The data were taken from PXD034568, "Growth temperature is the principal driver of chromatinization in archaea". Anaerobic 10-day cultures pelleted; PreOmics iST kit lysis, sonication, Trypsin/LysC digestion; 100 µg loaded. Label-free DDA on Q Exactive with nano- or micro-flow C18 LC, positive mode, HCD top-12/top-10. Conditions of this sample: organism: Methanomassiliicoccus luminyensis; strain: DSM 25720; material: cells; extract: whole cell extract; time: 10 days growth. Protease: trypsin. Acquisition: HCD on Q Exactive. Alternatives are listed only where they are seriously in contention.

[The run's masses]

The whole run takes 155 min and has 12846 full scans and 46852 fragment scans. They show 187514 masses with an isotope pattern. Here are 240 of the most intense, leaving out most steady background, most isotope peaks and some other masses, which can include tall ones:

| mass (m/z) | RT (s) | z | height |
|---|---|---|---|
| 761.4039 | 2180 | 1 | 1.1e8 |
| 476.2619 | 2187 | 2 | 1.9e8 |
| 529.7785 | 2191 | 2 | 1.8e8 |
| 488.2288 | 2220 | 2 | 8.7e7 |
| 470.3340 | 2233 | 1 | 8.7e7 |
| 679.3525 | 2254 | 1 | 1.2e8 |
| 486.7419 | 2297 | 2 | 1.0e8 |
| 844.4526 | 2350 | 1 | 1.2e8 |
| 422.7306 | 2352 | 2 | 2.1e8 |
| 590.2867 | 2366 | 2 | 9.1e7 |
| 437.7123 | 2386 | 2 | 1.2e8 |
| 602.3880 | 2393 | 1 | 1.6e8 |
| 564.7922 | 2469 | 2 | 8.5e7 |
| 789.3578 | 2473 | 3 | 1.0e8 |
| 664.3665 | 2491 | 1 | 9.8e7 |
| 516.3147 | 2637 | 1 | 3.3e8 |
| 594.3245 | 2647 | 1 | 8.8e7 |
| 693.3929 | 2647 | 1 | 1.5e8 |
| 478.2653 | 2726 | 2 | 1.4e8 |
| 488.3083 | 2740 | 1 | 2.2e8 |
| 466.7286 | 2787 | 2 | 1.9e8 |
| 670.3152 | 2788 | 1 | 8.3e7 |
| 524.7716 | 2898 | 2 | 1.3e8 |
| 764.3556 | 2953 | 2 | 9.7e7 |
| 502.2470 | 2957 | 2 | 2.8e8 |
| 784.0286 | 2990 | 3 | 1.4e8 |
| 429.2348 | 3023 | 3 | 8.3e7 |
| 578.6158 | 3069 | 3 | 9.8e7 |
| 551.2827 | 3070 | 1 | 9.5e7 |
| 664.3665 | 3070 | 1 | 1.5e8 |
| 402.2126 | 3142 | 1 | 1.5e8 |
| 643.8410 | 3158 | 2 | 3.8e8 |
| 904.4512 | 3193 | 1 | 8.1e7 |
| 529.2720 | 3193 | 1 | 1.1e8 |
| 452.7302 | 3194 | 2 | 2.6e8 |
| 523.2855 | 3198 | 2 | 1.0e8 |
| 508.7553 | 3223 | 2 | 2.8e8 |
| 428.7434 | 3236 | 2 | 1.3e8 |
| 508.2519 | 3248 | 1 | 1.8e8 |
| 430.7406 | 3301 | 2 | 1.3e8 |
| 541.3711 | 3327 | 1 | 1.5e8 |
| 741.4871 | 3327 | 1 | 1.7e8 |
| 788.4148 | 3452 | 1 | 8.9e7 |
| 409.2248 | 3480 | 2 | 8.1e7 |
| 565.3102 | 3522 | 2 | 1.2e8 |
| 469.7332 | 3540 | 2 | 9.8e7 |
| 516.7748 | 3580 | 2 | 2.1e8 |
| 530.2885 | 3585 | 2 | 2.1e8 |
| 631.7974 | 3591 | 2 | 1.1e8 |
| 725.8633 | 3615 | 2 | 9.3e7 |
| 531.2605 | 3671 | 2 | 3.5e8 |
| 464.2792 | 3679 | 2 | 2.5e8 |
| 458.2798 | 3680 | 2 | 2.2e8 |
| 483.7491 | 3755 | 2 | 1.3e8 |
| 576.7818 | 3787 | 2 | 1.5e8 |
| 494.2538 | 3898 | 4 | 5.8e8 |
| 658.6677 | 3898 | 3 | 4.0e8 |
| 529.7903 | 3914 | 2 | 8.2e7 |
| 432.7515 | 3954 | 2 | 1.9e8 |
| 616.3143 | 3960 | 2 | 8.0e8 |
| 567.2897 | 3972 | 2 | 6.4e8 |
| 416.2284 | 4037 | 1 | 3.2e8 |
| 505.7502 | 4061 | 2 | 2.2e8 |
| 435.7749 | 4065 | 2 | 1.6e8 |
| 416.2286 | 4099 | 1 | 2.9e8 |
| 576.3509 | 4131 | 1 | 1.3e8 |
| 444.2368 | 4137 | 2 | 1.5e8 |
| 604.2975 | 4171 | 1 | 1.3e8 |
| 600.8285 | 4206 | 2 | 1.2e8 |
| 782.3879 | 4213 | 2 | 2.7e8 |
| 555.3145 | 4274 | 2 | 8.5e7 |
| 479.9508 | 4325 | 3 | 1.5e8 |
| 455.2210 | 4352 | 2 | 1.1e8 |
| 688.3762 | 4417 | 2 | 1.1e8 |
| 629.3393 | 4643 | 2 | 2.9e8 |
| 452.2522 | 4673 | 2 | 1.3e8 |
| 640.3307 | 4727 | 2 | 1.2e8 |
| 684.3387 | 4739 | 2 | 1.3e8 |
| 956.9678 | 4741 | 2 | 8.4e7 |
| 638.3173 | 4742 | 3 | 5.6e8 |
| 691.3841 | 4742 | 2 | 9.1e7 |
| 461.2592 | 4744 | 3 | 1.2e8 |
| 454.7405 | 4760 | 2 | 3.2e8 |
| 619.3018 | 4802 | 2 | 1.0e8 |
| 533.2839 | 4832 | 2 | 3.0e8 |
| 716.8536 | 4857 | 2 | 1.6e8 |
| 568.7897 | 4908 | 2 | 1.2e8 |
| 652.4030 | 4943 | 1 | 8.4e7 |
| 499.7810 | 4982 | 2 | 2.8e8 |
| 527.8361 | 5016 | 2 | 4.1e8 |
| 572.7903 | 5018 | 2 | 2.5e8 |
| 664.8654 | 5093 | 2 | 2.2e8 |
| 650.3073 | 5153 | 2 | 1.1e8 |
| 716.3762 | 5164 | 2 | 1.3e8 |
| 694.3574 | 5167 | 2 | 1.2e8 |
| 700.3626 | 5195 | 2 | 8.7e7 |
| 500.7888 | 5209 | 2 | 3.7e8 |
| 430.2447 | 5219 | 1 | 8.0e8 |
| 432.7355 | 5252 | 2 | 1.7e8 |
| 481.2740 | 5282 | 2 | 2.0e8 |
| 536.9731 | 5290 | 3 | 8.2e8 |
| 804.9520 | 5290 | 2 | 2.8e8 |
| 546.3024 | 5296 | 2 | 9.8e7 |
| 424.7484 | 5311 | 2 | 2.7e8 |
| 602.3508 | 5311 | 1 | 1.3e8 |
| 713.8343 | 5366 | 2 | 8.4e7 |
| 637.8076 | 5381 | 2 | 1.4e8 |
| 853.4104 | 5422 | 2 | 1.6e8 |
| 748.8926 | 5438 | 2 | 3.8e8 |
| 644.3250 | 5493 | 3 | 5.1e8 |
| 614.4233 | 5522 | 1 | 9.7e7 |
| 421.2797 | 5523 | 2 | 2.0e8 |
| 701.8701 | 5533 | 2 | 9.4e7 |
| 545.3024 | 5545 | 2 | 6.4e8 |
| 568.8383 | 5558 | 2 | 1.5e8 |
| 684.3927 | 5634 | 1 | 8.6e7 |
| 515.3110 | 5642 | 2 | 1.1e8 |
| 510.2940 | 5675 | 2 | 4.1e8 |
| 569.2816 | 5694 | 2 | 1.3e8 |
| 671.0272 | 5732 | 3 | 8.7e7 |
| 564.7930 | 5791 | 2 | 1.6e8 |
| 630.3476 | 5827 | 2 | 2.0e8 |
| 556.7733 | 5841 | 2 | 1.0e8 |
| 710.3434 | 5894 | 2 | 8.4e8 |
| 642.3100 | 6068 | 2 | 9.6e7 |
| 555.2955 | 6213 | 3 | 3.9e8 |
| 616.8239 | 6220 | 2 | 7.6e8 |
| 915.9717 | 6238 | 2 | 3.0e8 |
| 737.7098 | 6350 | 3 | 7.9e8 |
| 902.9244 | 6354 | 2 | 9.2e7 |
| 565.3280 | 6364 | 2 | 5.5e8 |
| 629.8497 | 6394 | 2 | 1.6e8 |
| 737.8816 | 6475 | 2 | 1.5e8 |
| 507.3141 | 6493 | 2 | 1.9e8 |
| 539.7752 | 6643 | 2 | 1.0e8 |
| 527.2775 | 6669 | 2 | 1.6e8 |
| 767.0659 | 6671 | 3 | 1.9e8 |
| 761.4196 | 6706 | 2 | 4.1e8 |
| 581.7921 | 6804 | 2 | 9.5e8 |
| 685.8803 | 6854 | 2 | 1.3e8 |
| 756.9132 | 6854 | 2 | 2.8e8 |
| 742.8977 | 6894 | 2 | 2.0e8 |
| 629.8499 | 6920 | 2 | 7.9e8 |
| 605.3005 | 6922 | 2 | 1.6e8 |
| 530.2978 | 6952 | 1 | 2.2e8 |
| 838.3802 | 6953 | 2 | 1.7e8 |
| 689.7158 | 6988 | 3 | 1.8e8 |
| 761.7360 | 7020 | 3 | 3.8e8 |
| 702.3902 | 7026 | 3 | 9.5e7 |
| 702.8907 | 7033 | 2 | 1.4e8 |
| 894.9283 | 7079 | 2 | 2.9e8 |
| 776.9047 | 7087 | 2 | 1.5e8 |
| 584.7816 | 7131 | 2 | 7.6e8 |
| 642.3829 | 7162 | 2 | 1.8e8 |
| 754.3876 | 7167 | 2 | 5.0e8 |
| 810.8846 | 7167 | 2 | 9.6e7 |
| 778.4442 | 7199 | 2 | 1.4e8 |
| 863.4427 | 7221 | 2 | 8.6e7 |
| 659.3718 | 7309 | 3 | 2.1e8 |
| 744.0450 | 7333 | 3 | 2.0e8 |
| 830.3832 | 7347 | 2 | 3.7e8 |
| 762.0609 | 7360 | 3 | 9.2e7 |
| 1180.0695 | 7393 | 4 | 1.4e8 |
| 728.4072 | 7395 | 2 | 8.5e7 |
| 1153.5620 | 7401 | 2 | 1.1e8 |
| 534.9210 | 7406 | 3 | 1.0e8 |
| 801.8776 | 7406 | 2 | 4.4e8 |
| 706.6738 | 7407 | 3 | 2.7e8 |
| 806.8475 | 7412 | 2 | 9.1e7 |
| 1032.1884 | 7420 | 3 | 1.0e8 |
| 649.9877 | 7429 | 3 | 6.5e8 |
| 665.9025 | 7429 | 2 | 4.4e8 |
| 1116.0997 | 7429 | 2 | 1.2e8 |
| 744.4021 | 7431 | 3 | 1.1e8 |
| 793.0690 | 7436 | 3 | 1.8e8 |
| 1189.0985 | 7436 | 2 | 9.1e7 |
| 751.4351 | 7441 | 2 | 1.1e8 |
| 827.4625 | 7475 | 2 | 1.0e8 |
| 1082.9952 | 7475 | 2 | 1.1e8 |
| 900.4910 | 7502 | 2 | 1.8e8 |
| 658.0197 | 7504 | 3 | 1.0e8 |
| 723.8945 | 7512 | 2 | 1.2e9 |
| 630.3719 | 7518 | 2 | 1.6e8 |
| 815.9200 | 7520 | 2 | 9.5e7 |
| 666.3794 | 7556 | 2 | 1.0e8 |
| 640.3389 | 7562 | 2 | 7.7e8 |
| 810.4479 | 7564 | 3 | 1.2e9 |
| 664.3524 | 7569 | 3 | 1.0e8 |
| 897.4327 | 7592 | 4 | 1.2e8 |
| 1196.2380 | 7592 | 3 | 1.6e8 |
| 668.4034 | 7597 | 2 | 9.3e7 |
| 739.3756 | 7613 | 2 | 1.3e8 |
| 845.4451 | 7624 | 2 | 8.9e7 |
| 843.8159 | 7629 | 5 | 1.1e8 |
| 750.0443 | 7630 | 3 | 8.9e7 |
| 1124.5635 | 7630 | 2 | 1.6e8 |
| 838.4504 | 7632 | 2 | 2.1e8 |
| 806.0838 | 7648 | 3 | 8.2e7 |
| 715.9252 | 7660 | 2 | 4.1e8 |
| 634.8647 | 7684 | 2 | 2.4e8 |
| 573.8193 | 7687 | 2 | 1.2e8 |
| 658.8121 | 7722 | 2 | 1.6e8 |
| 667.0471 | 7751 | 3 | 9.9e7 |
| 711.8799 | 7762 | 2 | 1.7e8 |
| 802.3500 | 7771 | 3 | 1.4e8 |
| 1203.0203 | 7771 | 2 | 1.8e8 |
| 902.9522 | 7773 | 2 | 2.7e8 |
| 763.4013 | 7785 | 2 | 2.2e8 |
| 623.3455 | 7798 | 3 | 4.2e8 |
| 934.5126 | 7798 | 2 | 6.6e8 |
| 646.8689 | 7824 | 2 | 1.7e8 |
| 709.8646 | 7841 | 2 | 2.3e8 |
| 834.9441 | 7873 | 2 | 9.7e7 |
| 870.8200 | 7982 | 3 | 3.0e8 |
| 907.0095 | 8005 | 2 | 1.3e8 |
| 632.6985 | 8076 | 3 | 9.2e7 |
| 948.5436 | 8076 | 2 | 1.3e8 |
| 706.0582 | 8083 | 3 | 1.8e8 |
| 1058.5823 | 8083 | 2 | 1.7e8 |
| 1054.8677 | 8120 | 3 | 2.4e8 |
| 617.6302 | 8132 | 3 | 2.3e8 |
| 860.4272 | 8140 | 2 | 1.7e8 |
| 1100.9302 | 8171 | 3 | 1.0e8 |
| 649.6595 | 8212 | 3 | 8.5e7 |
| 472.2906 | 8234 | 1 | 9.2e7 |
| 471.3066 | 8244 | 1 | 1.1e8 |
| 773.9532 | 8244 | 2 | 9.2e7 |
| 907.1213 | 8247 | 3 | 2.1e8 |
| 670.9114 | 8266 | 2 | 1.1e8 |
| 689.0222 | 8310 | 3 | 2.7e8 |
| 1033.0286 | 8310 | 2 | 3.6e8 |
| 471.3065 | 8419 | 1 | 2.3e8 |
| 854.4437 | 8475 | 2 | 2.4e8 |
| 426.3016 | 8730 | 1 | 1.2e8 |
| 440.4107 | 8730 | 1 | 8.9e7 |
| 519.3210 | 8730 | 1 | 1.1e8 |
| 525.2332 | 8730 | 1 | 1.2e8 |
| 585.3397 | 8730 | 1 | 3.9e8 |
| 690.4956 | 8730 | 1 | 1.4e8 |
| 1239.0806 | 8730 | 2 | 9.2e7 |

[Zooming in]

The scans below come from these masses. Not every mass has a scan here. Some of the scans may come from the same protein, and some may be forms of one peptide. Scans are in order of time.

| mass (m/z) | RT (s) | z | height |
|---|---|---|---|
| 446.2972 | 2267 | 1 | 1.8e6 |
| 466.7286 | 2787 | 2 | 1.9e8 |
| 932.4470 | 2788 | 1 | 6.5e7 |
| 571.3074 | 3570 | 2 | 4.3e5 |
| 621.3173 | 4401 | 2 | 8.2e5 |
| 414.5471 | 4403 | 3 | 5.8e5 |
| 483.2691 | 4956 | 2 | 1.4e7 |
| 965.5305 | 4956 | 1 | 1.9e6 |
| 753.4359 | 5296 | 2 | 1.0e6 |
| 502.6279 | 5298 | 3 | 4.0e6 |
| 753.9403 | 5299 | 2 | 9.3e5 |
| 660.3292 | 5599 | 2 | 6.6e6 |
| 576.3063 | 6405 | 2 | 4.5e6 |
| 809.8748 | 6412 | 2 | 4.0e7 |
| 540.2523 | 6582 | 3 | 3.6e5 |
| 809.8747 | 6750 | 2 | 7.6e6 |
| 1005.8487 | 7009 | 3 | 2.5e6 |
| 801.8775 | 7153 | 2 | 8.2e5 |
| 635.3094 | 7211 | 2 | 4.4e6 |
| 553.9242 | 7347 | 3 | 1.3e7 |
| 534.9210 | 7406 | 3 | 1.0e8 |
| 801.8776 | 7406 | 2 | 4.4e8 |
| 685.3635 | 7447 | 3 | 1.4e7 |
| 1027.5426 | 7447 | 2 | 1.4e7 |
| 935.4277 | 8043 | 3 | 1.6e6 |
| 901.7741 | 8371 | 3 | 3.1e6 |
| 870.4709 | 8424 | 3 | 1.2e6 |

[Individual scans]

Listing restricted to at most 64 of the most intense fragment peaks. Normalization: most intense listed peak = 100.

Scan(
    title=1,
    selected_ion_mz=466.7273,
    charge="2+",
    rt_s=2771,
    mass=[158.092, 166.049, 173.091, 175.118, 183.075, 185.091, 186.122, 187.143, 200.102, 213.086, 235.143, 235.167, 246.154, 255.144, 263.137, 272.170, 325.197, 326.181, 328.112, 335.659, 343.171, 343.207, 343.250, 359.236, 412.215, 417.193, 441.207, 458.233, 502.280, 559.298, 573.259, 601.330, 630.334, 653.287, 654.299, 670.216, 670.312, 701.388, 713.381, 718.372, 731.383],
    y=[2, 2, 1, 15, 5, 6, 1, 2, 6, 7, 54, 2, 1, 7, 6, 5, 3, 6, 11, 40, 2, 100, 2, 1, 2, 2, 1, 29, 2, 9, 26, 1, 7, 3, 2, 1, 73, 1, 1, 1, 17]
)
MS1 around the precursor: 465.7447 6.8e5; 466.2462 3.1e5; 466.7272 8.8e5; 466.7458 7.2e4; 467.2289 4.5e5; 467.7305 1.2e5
Peptide: VYPDDPAR, very high
From: coenzyme-B sulfoethylthiotransferase (MMALV_04000, M9SBG6, Methanomethylophilus alvi)
Fragment annotation:
175.118	y1
246.154	y2
343.207	y3
458.233	y4
573.259	y5
670.312	y6
335.659	y6^2
417.193	y7^2
263.137	b2
158.092	y1-NH3
325.197	y3-H2O
326.181	y3-NH3
441.207	y4-NH3
653.287	y6-NH3
235.143	a2
185.091	int. PD-CO
213.086	int. PD
328.112	int. PDD

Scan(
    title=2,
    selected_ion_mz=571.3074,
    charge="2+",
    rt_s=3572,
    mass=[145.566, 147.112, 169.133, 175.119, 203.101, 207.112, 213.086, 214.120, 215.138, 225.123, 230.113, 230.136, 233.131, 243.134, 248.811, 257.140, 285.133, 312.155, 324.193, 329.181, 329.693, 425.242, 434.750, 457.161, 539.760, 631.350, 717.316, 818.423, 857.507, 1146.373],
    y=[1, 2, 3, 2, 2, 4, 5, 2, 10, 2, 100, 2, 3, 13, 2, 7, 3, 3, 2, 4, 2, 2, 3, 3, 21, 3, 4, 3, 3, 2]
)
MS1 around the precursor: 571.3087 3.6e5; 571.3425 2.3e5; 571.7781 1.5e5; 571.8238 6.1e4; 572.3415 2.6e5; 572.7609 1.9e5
Peptide: no reliable match

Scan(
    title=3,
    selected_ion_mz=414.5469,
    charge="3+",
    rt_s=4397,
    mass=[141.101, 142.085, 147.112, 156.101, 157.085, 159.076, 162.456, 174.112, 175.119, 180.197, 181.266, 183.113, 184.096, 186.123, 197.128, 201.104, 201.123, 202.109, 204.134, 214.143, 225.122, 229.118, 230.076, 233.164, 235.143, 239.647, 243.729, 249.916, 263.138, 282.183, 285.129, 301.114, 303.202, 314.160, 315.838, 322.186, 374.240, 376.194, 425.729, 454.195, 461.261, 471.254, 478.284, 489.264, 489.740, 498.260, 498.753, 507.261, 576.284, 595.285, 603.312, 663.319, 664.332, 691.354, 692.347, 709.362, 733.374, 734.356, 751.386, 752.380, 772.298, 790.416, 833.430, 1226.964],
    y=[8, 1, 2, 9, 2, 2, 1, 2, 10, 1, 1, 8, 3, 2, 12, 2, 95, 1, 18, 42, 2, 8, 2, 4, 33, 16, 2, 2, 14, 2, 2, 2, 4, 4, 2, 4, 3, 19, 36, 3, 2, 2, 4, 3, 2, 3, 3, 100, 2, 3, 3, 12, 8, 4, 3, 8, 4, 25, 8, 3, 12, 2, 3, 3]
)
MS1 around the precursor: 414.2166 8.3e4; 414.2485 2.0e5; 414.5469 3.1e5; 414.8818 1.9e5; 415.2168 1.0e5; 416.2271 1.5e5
Peptide: DIYVASDRFR, very high
From: Methanol:corrinoid methyltransferase (MMINT_02820, R9T7T1, Methanomassiliicoccus intestinalis)
Fragment annotation:
175.119	y1
322.186	y2
478.284	y3
239.647	y3^2
751.386	y6
376.194	y6^2
425.729	y7^2
507.261	y8^2
229.118	b2
461.261	y3-NH3
576.284	y4-NH3
663.319	y5-NH3
733.374	y6-H2O
734.356	y6-NH3
833.430	y7-NH3
498.260	y8-H2O^2
498.753	y8-NH3^2
201.123	a2
159.076	int. AS
235.143	int. YV-CO
263.138	int. YV

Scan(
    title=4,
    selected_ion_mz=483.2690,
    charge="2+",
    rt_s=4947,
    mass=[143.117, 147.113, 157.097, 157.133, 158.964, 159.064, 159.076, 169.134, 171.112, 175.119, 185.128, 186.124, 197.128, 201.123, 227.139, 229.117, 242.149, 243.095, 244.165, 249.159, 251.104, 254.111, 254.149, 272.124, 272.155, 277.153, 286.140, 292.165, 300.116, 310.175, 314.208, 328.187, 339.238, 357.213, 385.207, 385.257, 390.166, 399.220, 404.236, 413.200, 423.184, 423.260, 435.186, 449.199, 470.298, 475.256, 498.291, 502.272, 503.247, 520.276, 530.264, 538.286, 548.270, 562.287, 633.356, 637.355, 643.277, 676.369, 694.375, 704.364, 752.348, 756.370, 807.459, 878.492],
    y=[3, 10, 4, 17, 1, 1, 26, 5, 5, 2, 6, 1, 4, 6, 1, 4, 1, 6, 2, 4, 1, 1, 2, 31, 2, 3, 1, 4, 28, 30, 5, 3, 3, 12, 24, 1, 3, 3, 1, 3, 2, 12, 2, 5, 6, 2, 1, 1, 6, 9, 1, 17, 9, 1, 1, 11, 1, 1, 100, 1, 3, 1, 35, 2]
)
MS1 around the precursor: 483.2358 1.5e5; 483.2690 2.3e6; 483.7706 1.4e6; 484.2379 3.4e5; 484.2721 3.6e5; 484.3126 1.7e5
Peptide: SAIGVDLYK, very high
From: A-type ATP synthase subunit F (atpF, R9T3J0, Methanomassiliicoccus intestinalis)
Fragment annotation:
147.113	y1
310.175	y2
423.260	y3
538.286	y4
637.355	y5
694.375	y6
807.459	y7
404.236	y7^2
878.492	y8
159.076	b2
292.165	y2-H2O
520.276	y4-H2O
676.369	y6-H2O
254.149	b3-H2O
244.165	a3
143.117	int. IG-CO
157.097	int. GV
157.133	int. AI-CO
171.112	int. IG
185.128	int. AI
201.123	int. DL-CO
229.117	int. DL
242.149	int. AIG
249.159	int. LY-CO
272.124	int. GVD
277.153	int. LY
328.187	int. VDL
385.207	int. IGVD

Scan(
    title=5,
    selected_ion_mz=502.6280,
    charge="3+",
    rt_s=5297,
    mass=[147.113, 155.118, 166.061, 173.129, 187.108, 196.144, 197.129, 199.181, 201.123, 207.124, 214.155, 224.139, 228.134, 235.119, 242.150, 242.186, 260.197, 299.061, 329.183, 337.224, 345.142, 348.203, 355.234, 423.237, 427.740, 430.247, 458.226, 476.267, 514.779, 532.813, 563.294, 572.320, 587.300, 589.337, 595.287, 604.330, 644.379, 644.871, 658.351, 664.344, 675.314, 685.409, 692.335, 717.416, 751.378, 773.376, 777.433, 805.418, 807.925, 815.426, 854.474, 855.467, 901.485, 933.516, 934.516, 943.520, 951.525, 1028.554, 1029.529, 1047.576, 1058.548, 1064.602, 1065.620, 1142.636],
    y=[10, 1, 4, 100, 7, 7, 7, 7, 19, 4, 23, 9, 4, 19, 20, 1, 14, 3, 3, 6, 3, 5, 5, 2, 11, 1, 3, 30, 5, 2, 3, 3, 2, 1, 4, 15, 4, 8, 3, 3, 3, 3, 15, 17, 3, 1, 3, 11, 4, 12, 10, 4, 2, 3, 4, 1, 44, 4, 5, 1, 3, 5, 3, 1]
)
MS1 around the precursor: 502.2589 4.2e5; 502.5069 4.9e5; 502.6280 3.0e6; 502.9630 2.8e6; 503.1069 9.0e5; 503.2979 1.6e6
Peptide: TVQIIPHITNEIK, very high
From: CTP synthase (pyrG, R9TBI8, Methanomassiliicoccus intestinalis)
Fragment annotation:
147.113	y1
260.197	y2
604.330	y5
717.416	y6
854.474	y7
427.740	y7^2
951.525	y8
476.267	y8^2
1064.602	y9
532.813	y9^2
201.123	b2
329.183	b3
242.186	y2-H2O
587.300	y5-NH3
933.516	y8-H2O
1047.576	y9-NH3
644.379	y11-H2O^2
644.871	y11-NH3^2
173.129	a2
207.124	int. PH-CO
214.155	int. QI-CO
228.134	int. VQ
235.119	int. PH
242.150	int. QI
345.142	int. TNE
348.203	int. IPH
355.234	int. QII
458.226	int. ITNE
563.294	int. PHITN
692.335	int. PHITNE

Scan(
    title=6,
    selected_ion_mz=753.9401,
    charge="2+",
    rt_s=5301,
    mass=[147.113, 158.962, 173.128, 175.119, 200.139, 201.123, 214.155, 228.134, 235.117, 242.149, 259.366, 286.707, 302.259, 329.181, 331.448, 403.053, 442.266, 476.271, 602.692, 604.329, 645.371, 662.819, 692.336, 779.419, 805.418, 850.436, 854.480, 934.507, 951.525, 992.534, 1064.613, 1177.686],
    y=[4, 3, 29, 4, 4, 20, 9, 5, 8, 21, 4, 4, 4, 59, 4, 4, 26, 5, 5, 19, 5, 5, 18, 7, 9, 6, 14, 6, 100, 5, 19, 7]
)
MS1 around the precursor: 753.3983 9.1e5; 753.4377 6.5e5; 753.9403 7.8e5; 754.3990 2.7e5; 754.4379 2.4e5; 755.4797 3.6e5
Peptide: TVQIIPHITNEIK isolated at M+1, very high
From: CTP synthase (pyrG, R9TBI8, Methanomassiliicoccus intestinalis)
Fragment annotation:
147.113	y1
604.329	y5
854.480	y7
951.525	y8
476.271	y8^2
1064.613	y9
1177.686	y10
201.123	b2
329.181	b3
442.266	b4
934.507	y8-NH3
173.128	a2
200.139	int. VQ-CO
214.155	int. QI-CO
228.134	int. VQ
235.117	int. PH
242.149	int. QI
692.336	int. PHITNE

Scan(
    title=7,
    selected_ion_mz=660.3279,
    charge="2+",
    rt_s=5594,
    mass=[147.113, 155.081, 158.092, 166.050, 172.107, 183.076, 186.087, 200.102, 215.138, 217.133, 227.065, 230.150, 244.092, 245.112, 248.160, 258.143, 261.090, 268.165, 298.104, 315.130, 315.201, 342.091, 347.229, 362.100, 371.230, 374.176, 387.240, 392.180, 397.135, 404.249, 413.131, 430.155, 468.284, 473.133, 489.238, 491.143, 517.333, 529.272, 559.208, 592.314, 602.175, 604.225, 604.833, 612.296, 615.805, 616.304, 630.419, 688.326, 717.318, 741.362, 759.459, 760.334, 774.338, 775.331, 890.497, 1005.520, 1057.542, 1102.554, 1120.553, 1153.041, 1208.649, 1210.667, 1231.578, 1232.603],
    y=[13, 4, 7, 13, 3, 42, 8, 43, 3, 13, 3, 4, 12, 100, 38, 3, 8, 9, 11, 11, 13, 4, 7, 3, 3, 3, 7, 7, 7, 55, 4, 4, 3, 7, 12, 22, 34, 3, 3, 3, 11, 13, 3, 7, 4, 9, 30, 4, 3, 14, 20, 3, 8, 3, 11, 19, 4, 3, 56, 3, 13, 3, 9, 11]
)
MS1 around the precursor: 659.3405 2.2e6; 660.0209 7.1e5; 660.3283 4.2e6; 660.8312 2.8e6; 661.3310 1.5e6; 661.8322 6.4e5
Peptide: no confident match

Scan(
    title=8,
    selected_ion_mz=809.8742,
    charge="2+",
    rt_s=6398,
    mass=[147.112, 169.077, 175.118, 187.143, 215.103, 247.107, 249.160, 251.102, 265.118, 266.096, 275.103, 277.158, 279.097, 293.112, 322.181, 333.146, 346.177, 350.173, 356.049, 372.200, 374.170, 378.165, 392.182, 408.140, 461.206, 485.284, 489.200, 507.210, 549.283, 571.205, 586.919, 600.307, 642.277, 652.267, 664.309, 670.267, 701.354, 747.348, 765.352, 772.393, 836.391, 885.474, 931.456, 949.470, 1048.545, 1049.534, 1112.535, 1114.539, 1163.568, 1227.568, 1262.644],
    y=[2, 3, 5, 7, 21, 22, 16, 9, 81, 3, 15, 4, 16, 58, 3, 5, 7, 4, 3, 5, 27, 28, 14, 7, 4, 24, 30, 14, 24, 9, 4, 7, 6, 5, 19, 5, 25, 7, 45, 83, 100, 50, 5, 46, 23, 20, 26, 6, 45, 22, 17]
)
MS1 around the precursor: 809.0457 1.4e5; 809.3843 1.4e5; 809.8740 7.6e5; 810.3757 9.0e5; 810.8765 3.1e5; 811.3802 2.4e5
Peptide: EYVDYIATD[+14.0157]VM[+15.9949]NR, moderate or EYVDYIATDVM[+15.9949]NR[+14.0157], very low
Same sequence; the site is what is uncertain.
From: Methanol:corrinoid methyltransferase (MMINT_02820, R9T7T1, Methanomassiliicoccus intestinalis), if the peptide is right
Fragment annotation, taking the likeliest candidate:
175.118	y1
664.309	y5
765.352	y6
836.391	y7
949.470	y8
1112.535	y9
1227.568	y10
293.112	b2
392.182	b3
507.210	b4
670.267	b5
372.200	y3-CH4SO
600.307	y5-CH4SO
701.354	y6-CH4SO
747.348	y6-H2O
772.393	y7-CH4SO
885.474	y8-CH4SO
931.456	y8-H2O
1048.545	y9-CH4SO
1163.568	y10-CH4SO
275.103	b2-H2O
374.170	b3-H2O
489.200	b4-H2O
652.267	b5-H2O
265.118	a2
642.277	a5
215.103	int. VD
251.102	int. DY-CO
279.097	int. DY
378.165	int. YVD

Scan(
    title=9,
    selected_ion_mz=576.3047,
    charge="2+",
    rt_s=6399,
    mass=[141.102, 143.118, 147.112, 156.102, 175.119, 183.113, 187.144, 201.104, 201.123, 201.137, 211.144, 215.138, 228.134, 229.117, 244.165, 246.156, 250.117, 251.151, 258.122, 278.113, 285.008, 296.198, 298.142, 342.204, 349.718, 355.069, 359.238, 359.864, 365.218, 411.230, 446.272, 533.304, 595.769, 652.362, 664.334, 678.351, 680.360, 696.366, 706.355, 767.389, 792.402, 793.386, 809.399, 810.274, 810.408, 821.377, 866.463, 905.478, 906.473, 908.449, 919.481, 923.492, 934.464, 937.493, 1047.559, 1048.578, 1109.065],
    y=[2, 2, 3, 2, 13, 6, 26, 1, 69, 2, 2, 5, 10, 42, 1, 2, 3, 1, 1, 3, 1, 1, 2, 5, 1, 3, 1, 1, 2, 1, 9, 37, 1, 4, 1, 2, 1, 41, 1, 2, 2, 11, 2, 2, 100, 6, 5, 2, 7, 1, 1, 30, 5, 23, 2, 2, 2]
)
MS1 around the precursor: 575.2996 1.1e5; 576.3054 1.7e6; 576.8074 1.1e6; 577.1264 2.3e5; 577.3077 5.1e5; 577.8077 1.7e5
Peptide: DLINYSSLAR, very high
From: Hypothetical archaeal protein, aspartokinase domain protein (MMINT_07700, U5Q2A5, Methanomassiliicoccus intestinalis)
Fragment annotation:
175.119	y1
246.156	y2
359.238	y3
446.272	y4
533.304	y5
696.366	y6
810.408	y7
923.492	y8
229.117	b2
342.204	b3
678.351	y6-H2O
792.402	y7-H2O
905.478	y8-H2O
201.123	a2
228.134	int. IN
250.117	int. NY-CO
278.113	int. NY

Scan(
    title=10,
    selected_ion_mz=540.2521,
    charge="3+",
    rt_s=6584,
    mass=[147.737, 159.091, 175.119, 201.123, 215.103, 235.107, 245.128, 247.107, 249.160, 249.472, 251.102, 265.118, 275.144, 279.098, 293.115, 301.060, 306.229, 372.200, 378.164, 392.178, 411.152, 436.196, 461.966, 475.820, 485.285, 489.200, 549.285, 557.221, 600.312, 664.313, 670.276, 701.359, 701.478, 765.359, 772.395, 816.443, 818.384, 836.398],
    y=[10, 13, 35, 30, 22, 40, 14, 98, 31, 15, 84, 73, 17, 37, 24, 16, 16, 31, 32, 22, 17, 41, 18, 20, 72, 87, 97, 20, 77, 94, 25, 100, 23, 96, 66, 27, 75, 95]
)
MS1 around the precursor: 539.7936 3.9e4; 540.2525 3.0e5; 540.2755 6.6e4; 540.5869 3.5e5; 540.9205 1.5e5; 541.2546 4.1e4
Peptide: not identified

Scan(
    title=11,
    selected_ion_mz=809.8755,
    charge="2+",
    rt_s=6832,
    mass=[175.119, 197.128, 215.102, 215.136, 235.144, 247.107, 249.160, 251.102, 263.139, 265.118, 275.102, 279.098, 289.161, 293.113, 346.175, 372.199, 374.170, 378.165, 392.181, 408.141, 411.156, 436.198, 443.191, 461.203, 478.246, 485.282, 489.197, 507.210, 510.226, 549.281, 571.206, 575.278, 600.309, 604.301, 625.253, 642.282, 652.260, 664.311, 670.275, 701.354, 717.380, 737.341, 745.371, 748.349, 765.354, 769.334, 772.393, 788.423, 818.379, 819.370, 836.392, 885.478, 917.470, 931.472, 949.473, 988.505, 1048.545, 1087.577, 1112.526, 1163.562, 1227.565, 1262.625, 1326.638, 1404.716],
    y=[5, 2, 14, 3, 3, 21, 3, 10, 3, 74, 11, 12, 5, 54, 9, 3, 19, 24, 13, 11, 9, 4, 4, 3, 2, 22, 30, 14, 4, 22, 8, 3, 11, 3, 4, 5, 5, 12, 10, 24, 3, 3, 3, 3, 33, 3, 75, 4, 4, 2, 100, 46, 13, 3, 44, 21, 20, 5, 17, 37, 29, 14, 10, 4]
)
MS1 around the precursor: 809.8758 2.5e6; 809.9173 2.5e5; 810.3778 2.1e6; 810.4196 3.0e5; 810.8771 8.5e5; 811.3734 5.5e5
Peptide: not identified

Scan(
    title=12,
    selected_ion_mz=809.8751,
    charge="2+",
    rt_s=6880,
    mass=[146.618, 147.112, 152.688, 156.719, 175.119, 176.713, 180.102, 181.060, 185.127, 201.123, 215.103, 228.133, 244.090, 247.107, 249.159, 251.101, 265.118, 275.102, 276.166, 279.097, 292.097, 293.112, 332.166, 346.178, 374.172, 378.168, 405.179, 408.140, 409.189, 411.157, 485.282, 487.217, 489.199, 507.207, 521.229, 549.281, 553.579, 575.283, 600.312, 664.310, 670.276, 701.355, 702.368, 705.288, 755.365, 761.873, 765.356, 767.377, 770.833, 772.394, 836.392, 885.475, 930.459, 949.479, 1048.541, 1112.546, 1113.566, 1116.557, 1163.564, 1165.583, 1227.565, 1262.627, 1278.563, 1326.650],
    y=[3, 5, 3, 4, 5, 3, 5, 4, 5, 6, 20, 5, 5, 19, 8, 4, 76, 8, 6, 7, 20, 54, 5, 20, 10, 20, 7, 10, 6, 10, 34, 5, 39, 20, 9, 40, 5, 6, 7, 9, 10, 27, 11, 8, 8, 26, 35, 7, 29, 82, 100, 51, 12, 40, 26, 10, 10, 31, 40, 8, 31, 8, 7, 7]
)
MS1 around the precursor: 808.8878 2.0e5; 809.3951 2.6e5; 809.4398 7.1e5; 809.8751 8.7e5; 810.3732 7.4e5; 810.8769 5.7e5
Peptide: EYVDYIATD[+14.0157]VM[+15.9949]NR, moderate or EYVDYIATDVM[+15.9949]NR[+14.0157], very low
Same sequence; the site is what is uncertain.
From: Methanol:corrinoid methyltransferase (MMINT_02820, R9T7T1, Methanomassiliicoccus intestinalis), if the peptide is right
Fragment annotation, taking the likeliest candidate:
175.119	y1
664.310	y5
765.356	y6
836.392	y7
949.479	y8
1112.546	y9
1227.565	y10
1326.650	y11
293.112	b2
507.207	b4
670.276	b5
600.312	y5-CH4SO
701.355	y6-CH4SO
772.394	y7-CH4SO
885.475	y8-CH4SO
1048.541	y9-CH4SO
1163.564	y10-CH4SO
275.102	b2-H2O
374.172	b3-H2O
489.199	b4-H2O
265.118	a2
378.168	int. YVD

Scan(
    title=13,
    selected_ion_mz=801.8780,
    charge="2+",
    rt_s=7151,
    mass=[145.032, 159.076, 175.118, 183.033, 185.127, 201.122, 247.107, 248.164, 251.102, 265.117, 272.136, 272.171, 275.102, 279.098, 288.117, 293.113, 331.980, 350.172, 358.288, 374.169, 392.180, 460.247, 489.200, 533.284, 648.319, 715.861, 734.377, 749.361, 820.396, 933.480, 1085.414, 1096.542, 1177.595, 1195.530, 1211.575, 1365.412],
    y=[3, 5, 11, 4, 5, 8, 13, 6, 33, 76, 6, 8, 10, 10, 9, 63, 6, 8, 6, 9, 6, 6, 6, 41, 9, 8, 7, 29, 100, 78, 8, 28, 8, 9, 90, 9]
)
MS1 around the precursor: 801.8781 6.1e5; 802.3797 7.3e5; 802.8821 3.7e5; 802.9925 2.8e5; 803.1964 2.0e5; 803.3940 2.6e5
Peptide: EYVDYIATD[+14.0157]VMNR, moderate
From: Methanol:corrinoid methyltransferase (MMINT_02820, R9T7T1, Methanomassiliicoccus intestinalis), if the peptide is right
Fragment annotation:
175.118	y1
648.319	y5
749.361	y6
820.396	y7
933.480	y8
1096.542	y9
1211.575	y10
293.113	b2
392.180	b3
272.136	y2-NH3
275.102	b2-H2O
374.169	b3-H2O
489.200	b4-H2O
265.117	a2
185.127	int. IA
251.102	int. DY-CO
279.098	int. DY

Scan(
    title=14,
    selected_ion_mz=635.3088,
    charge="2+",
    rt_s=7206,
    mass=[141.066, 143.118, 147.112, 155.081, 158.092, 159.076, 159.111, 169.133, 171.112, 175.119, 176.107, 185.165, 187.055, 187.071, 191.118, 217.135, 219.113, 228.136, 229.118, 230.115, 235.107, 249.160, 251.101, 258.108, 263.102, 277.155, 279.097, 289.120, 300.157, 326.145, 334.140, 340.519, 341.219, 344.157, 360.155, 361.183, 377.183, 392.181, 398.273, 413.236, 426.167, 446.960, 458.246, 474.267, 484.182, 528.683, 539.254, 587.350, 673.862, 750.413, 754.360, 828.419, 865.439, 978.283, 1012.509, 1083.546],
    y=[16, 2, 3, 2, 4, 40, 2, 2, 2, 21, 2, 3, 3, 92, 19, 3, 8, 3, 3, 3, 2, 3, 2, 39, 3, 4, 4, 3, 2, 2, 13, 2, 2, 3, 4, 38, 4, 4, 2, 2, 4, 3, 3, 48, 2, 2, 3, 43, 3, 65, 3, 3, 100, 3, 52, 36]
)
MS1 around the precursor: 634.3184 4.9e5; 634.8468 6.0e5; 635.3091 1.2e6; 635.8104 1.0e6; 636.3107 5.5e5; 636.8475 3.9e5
Peptide: GEAFDYLLGER, very high
From: 4-phosphopantoate--beta-alanine ligase (FQA18_09870, A0A6C0US40, Haloferax volcanii)
Fragment annotation:
175.119	y1
361.183	y3
474.267	y4
587.350	y5
750.413	y6
865.439	y7
1012.509	y8
1083.546	y9
187.071	b2
258.108	b3
158.092	y1-NH3
344.157	y3-NH3
159.076	a2
230.115	a3
143.118	int. LG-CO
171.112	int. LG
191.118	int. AF-CO
219.113	int. AF
235.107	int. FD-CO
249.160	int. YL-CO
251.101	int. DY-CO
263.102	int. FD
277.155	int. YL
279.097	int. DY
300.157	int. LGE
334.140	int. AFD
392.181	int. DYL
413.236	int. LLGE
426.167	int. FDY

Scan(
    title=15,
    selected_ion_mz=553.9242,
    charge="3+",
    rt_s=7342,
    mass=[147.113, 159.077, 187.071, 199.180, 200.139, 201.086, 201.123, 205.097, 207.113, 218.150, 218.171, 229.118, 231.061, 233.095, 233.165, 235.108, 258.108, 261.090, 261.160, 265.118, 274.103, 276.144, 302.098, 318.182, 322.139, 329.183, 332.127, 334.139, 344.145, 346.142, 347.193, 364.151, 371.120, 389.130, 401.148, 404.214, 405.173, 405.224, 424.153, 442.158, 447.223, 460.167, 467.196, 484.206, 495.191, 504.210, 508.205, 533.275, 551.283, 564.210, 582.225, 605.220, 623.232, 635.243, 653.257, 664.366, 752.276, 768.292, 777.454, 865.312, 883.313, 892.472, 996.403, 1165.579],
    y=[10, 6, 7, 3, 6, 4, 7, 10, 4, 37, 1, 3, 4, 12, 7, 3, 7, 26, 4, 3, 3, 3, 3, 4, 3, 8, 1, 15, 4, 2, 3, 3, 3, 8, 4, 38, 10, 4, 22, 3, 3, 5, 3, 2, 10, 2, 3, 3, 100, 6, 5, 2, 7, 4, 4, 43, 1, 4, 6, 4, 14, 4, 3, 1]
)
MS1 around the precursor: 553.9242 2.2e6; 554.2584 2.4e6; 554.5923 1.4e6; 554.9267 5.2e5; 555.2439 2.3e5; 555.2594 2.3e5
Peptide: no peptide assigned

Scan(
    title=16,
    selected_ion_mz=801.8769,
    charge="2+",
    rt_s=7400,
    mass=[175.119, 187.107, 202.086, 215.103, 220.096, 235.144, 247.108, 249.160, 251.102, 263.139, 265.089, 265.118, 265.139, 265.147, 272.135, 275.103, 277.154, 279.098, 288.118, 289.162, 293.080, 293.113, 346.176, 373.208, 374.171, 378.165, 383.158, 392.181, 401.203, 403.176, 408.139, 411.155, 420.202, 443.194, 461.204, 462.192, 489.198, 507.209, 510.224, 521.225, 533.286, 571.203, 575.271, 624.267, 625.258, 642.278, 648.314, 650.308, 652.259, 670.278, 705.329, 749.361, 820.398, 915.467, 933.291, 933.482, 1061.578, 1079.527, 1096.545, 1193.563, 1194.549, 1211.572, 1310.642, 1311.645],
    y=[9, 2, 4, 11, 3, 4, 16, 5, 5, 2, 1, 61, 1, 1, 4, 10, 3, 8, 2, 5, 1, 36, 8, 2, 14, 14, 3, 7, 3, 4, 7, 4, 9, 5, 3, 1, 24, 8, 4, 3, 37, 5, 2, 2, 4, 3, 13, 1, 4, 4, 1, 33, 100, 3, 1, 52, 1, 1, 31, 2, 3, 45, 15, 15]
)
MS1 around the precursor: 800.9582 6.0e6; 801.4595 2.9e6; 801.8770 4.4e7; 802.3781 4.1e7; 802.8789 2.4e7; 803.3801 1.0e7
Peptide: unassigned

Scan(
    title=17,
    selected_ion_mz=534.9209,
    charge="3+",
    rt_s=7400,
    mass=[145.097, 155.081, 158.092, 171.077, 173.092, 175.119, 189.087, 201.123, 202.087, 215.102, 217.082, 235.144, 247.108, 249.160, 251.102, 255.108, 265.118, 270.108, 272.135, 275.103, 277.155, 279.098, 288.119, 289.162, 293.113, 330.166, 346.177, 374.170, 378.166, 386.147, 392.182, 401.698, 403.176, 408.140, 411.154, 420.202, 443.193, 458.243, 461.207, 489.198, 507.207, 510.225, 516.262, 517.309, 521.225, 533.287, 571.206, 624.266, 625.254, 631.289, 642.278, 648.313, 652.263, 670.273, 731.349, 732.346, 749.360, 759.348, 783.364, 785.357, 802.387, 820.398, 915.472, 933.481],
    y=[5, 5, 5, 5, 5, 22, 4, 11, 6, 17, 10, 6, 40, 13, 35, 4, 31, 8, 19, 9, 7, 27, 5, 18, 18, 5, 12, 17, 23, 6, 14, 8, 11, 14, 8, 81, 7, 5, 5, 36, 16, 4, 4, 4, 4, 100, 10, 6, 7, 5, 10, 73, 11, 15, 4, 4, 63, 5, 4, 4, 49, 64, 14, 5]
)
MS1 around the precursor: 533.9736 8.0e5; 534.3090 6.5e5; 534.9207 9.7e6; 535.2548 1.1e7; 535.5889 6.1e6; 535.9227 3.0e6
Peptide: unknown

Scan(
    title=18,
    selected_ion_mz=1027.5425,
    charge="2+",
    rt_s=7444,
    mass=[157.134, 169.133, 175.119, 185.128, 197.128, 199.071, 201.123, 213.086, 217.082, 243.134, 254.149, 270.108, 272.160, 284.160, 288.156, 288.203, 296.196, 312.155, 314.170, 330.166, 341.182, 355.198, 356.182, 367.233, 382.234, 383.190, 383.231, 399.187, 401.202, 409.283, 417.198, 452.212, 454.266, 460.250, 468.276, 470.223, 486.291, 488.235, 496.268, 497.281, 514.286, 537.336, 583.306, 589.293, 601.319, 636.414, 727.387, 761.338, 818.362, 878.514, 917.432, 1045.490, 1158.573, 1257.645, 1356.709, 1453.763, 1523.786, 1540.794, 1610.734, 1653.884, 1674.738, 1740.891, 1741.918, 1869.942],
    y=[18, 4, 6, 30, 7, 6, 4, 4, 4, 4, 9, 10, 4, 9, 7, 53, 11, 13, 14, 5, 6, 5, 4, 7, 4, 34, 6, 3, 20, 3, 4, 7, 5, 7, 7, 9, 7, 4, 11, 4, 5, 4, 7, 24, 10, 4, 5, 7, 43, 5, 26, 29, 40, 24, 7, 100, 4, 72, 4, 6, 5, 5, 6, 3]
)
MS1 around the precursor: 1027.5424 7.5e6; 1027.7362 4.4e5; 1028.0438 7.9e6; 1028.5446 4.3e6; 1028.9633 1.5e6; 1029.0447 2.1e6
Peptide: no confident match

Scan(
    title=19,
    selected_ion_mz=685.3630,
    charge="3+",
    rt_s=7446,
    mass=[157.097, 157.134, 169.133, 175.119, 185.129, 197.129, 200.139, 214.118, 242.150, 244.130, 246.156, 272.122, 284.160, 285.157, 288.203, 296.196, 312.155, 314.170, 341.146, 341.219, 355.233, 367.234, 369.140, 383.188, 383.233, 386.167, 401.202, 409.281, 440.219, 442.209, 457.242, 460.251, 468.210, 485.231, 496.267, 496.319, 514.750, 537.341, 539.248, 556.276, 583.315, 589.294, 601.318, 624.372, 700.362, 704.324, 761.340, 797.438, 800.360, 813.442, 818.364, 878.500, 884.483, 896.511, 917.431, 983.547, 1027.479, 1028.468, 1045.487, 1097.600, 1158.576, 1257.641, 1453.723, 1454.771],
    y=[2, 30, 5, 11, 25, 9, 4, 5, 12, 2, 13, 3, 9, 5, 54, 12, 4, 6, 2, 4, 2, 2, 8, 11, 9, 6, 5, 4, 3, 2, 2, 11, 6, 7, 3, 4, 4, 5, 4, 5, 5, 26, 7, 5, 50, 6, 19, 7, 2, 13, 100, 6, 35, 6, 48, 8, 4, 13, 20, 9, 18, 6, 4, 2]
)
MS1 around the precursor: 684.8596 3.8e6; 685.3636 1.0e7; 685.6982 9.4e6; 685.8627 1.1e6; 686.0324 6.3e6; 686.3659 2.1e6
Peptide: unidentified

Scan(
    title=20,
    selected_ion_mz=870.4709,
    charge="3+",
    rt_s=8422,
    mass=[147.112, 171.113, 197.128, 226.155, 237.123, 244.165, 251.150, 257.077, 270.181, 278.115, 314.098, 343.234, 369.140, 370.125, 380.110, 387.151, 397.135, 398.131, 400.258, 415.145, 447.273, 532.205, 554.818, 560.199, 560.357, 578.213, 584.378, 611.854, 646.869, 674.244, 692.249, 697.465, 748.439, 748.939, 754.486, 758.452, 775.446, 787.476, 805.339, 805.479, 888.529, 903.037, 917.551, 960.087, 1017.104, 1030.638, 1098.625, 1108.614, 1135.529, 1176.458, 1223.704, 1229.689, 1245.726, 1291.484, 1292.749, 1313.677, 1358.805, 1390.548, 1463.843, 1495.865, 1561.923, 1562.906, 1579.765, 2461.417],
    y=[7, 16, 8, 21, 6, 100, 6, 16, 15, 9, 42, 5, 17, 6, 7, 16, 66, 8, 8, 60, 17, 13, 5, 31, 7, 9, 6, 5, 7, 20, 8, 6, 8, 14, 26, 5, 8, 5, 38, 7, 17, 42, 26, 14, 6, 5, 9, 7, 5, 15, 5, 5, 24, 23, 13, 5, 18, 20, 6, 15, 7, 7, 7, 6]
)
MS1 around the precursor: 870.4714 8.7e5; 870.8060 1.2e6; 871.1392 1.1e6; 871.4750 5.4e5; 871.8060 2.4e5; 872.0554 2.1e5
Peptide: not identified

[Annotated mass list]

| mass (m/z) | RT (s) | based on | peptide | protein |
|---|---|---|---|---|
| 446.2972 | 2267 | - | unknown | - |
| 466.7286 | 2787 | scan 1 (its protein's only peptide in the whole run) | VYPDDPAR | coenzyme-B sulfoethylthiotransferase (M9SBG6) (rests on one peptide) |
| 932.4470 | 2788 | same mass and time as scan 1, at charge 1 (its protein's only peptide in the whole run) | VYPDDPAR | coenzyme-B sulfoethylthiotransferase (M9SBG6) (rests on one peptide) |
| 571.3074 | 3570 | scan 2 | unknown | - |
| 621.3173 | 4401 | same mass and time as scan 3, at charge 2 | DIYVASDRFR | Methanol:corrinoid methyltransferase (R9T7T1) |
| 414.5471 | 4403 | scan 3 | DIYVASDRFR | Methanol:corrinoid methyltransferase (R9T7T1) |
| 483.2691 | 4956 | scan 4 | SAIGVDLYK | atpF |
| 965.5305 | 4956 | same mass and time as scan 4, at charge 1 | SAIGVDLYK | atpF |
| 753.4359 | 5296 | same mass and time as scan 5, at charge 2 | TVQIIPHITNEIK | pyrG |
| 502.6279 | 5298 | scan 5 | TVQIIPHITNEIK | pyrG |
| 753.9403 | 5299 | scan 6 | TVQIIPHITNEIK isolated at M+1 | pyrG |
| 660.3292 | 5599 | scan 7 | unknown | - |
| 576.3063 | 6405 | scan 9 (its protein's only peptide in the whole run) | DLINYSSLAR | Hypothetical archaeal protein, aspartokinase domain protein (U5Q2A5) (rests on one peptide) |
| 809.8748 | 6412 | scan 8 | EYVDYIATD[+14.0157]VM[+15.9949]NR (uncertain) | Methanol:corrinoid methyltransferase (R9T7T1), if the peptide is right |
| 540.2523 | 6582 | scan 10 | unknown | - |
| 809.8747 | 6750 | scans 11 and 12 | EYVDYIATD[+14.0157]VM[+15.9949]NR (uncertain) | Methanol:corrinoid methyltransferase (R9T7T1), if the peptide is right |
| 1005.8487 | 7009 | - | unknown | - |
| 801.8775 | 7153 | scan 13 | EYVDYIATD[+14.0157]VMNR (uncertain) | Methanol:corrinoid methyltransferase (R9T7T1), if the peptide is right |
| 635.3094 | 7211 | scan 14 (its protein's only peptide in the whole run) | GEAFDYLLGER | 4-phosphopantoate--beta-alanine ligase (A0A6C0US40) (rests on one peptide) |
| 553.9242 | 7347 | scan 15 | unknown | - |
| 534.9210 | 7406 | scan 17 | unknown | - |
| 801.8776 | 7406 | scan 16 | unknown | - |
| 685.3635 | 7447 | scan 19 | unknown | - |
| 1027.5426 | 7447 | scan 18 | unknown | - |
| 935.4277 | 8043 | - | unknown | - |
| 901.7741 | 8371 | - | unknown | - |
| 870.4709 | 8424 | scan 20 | unknown | - |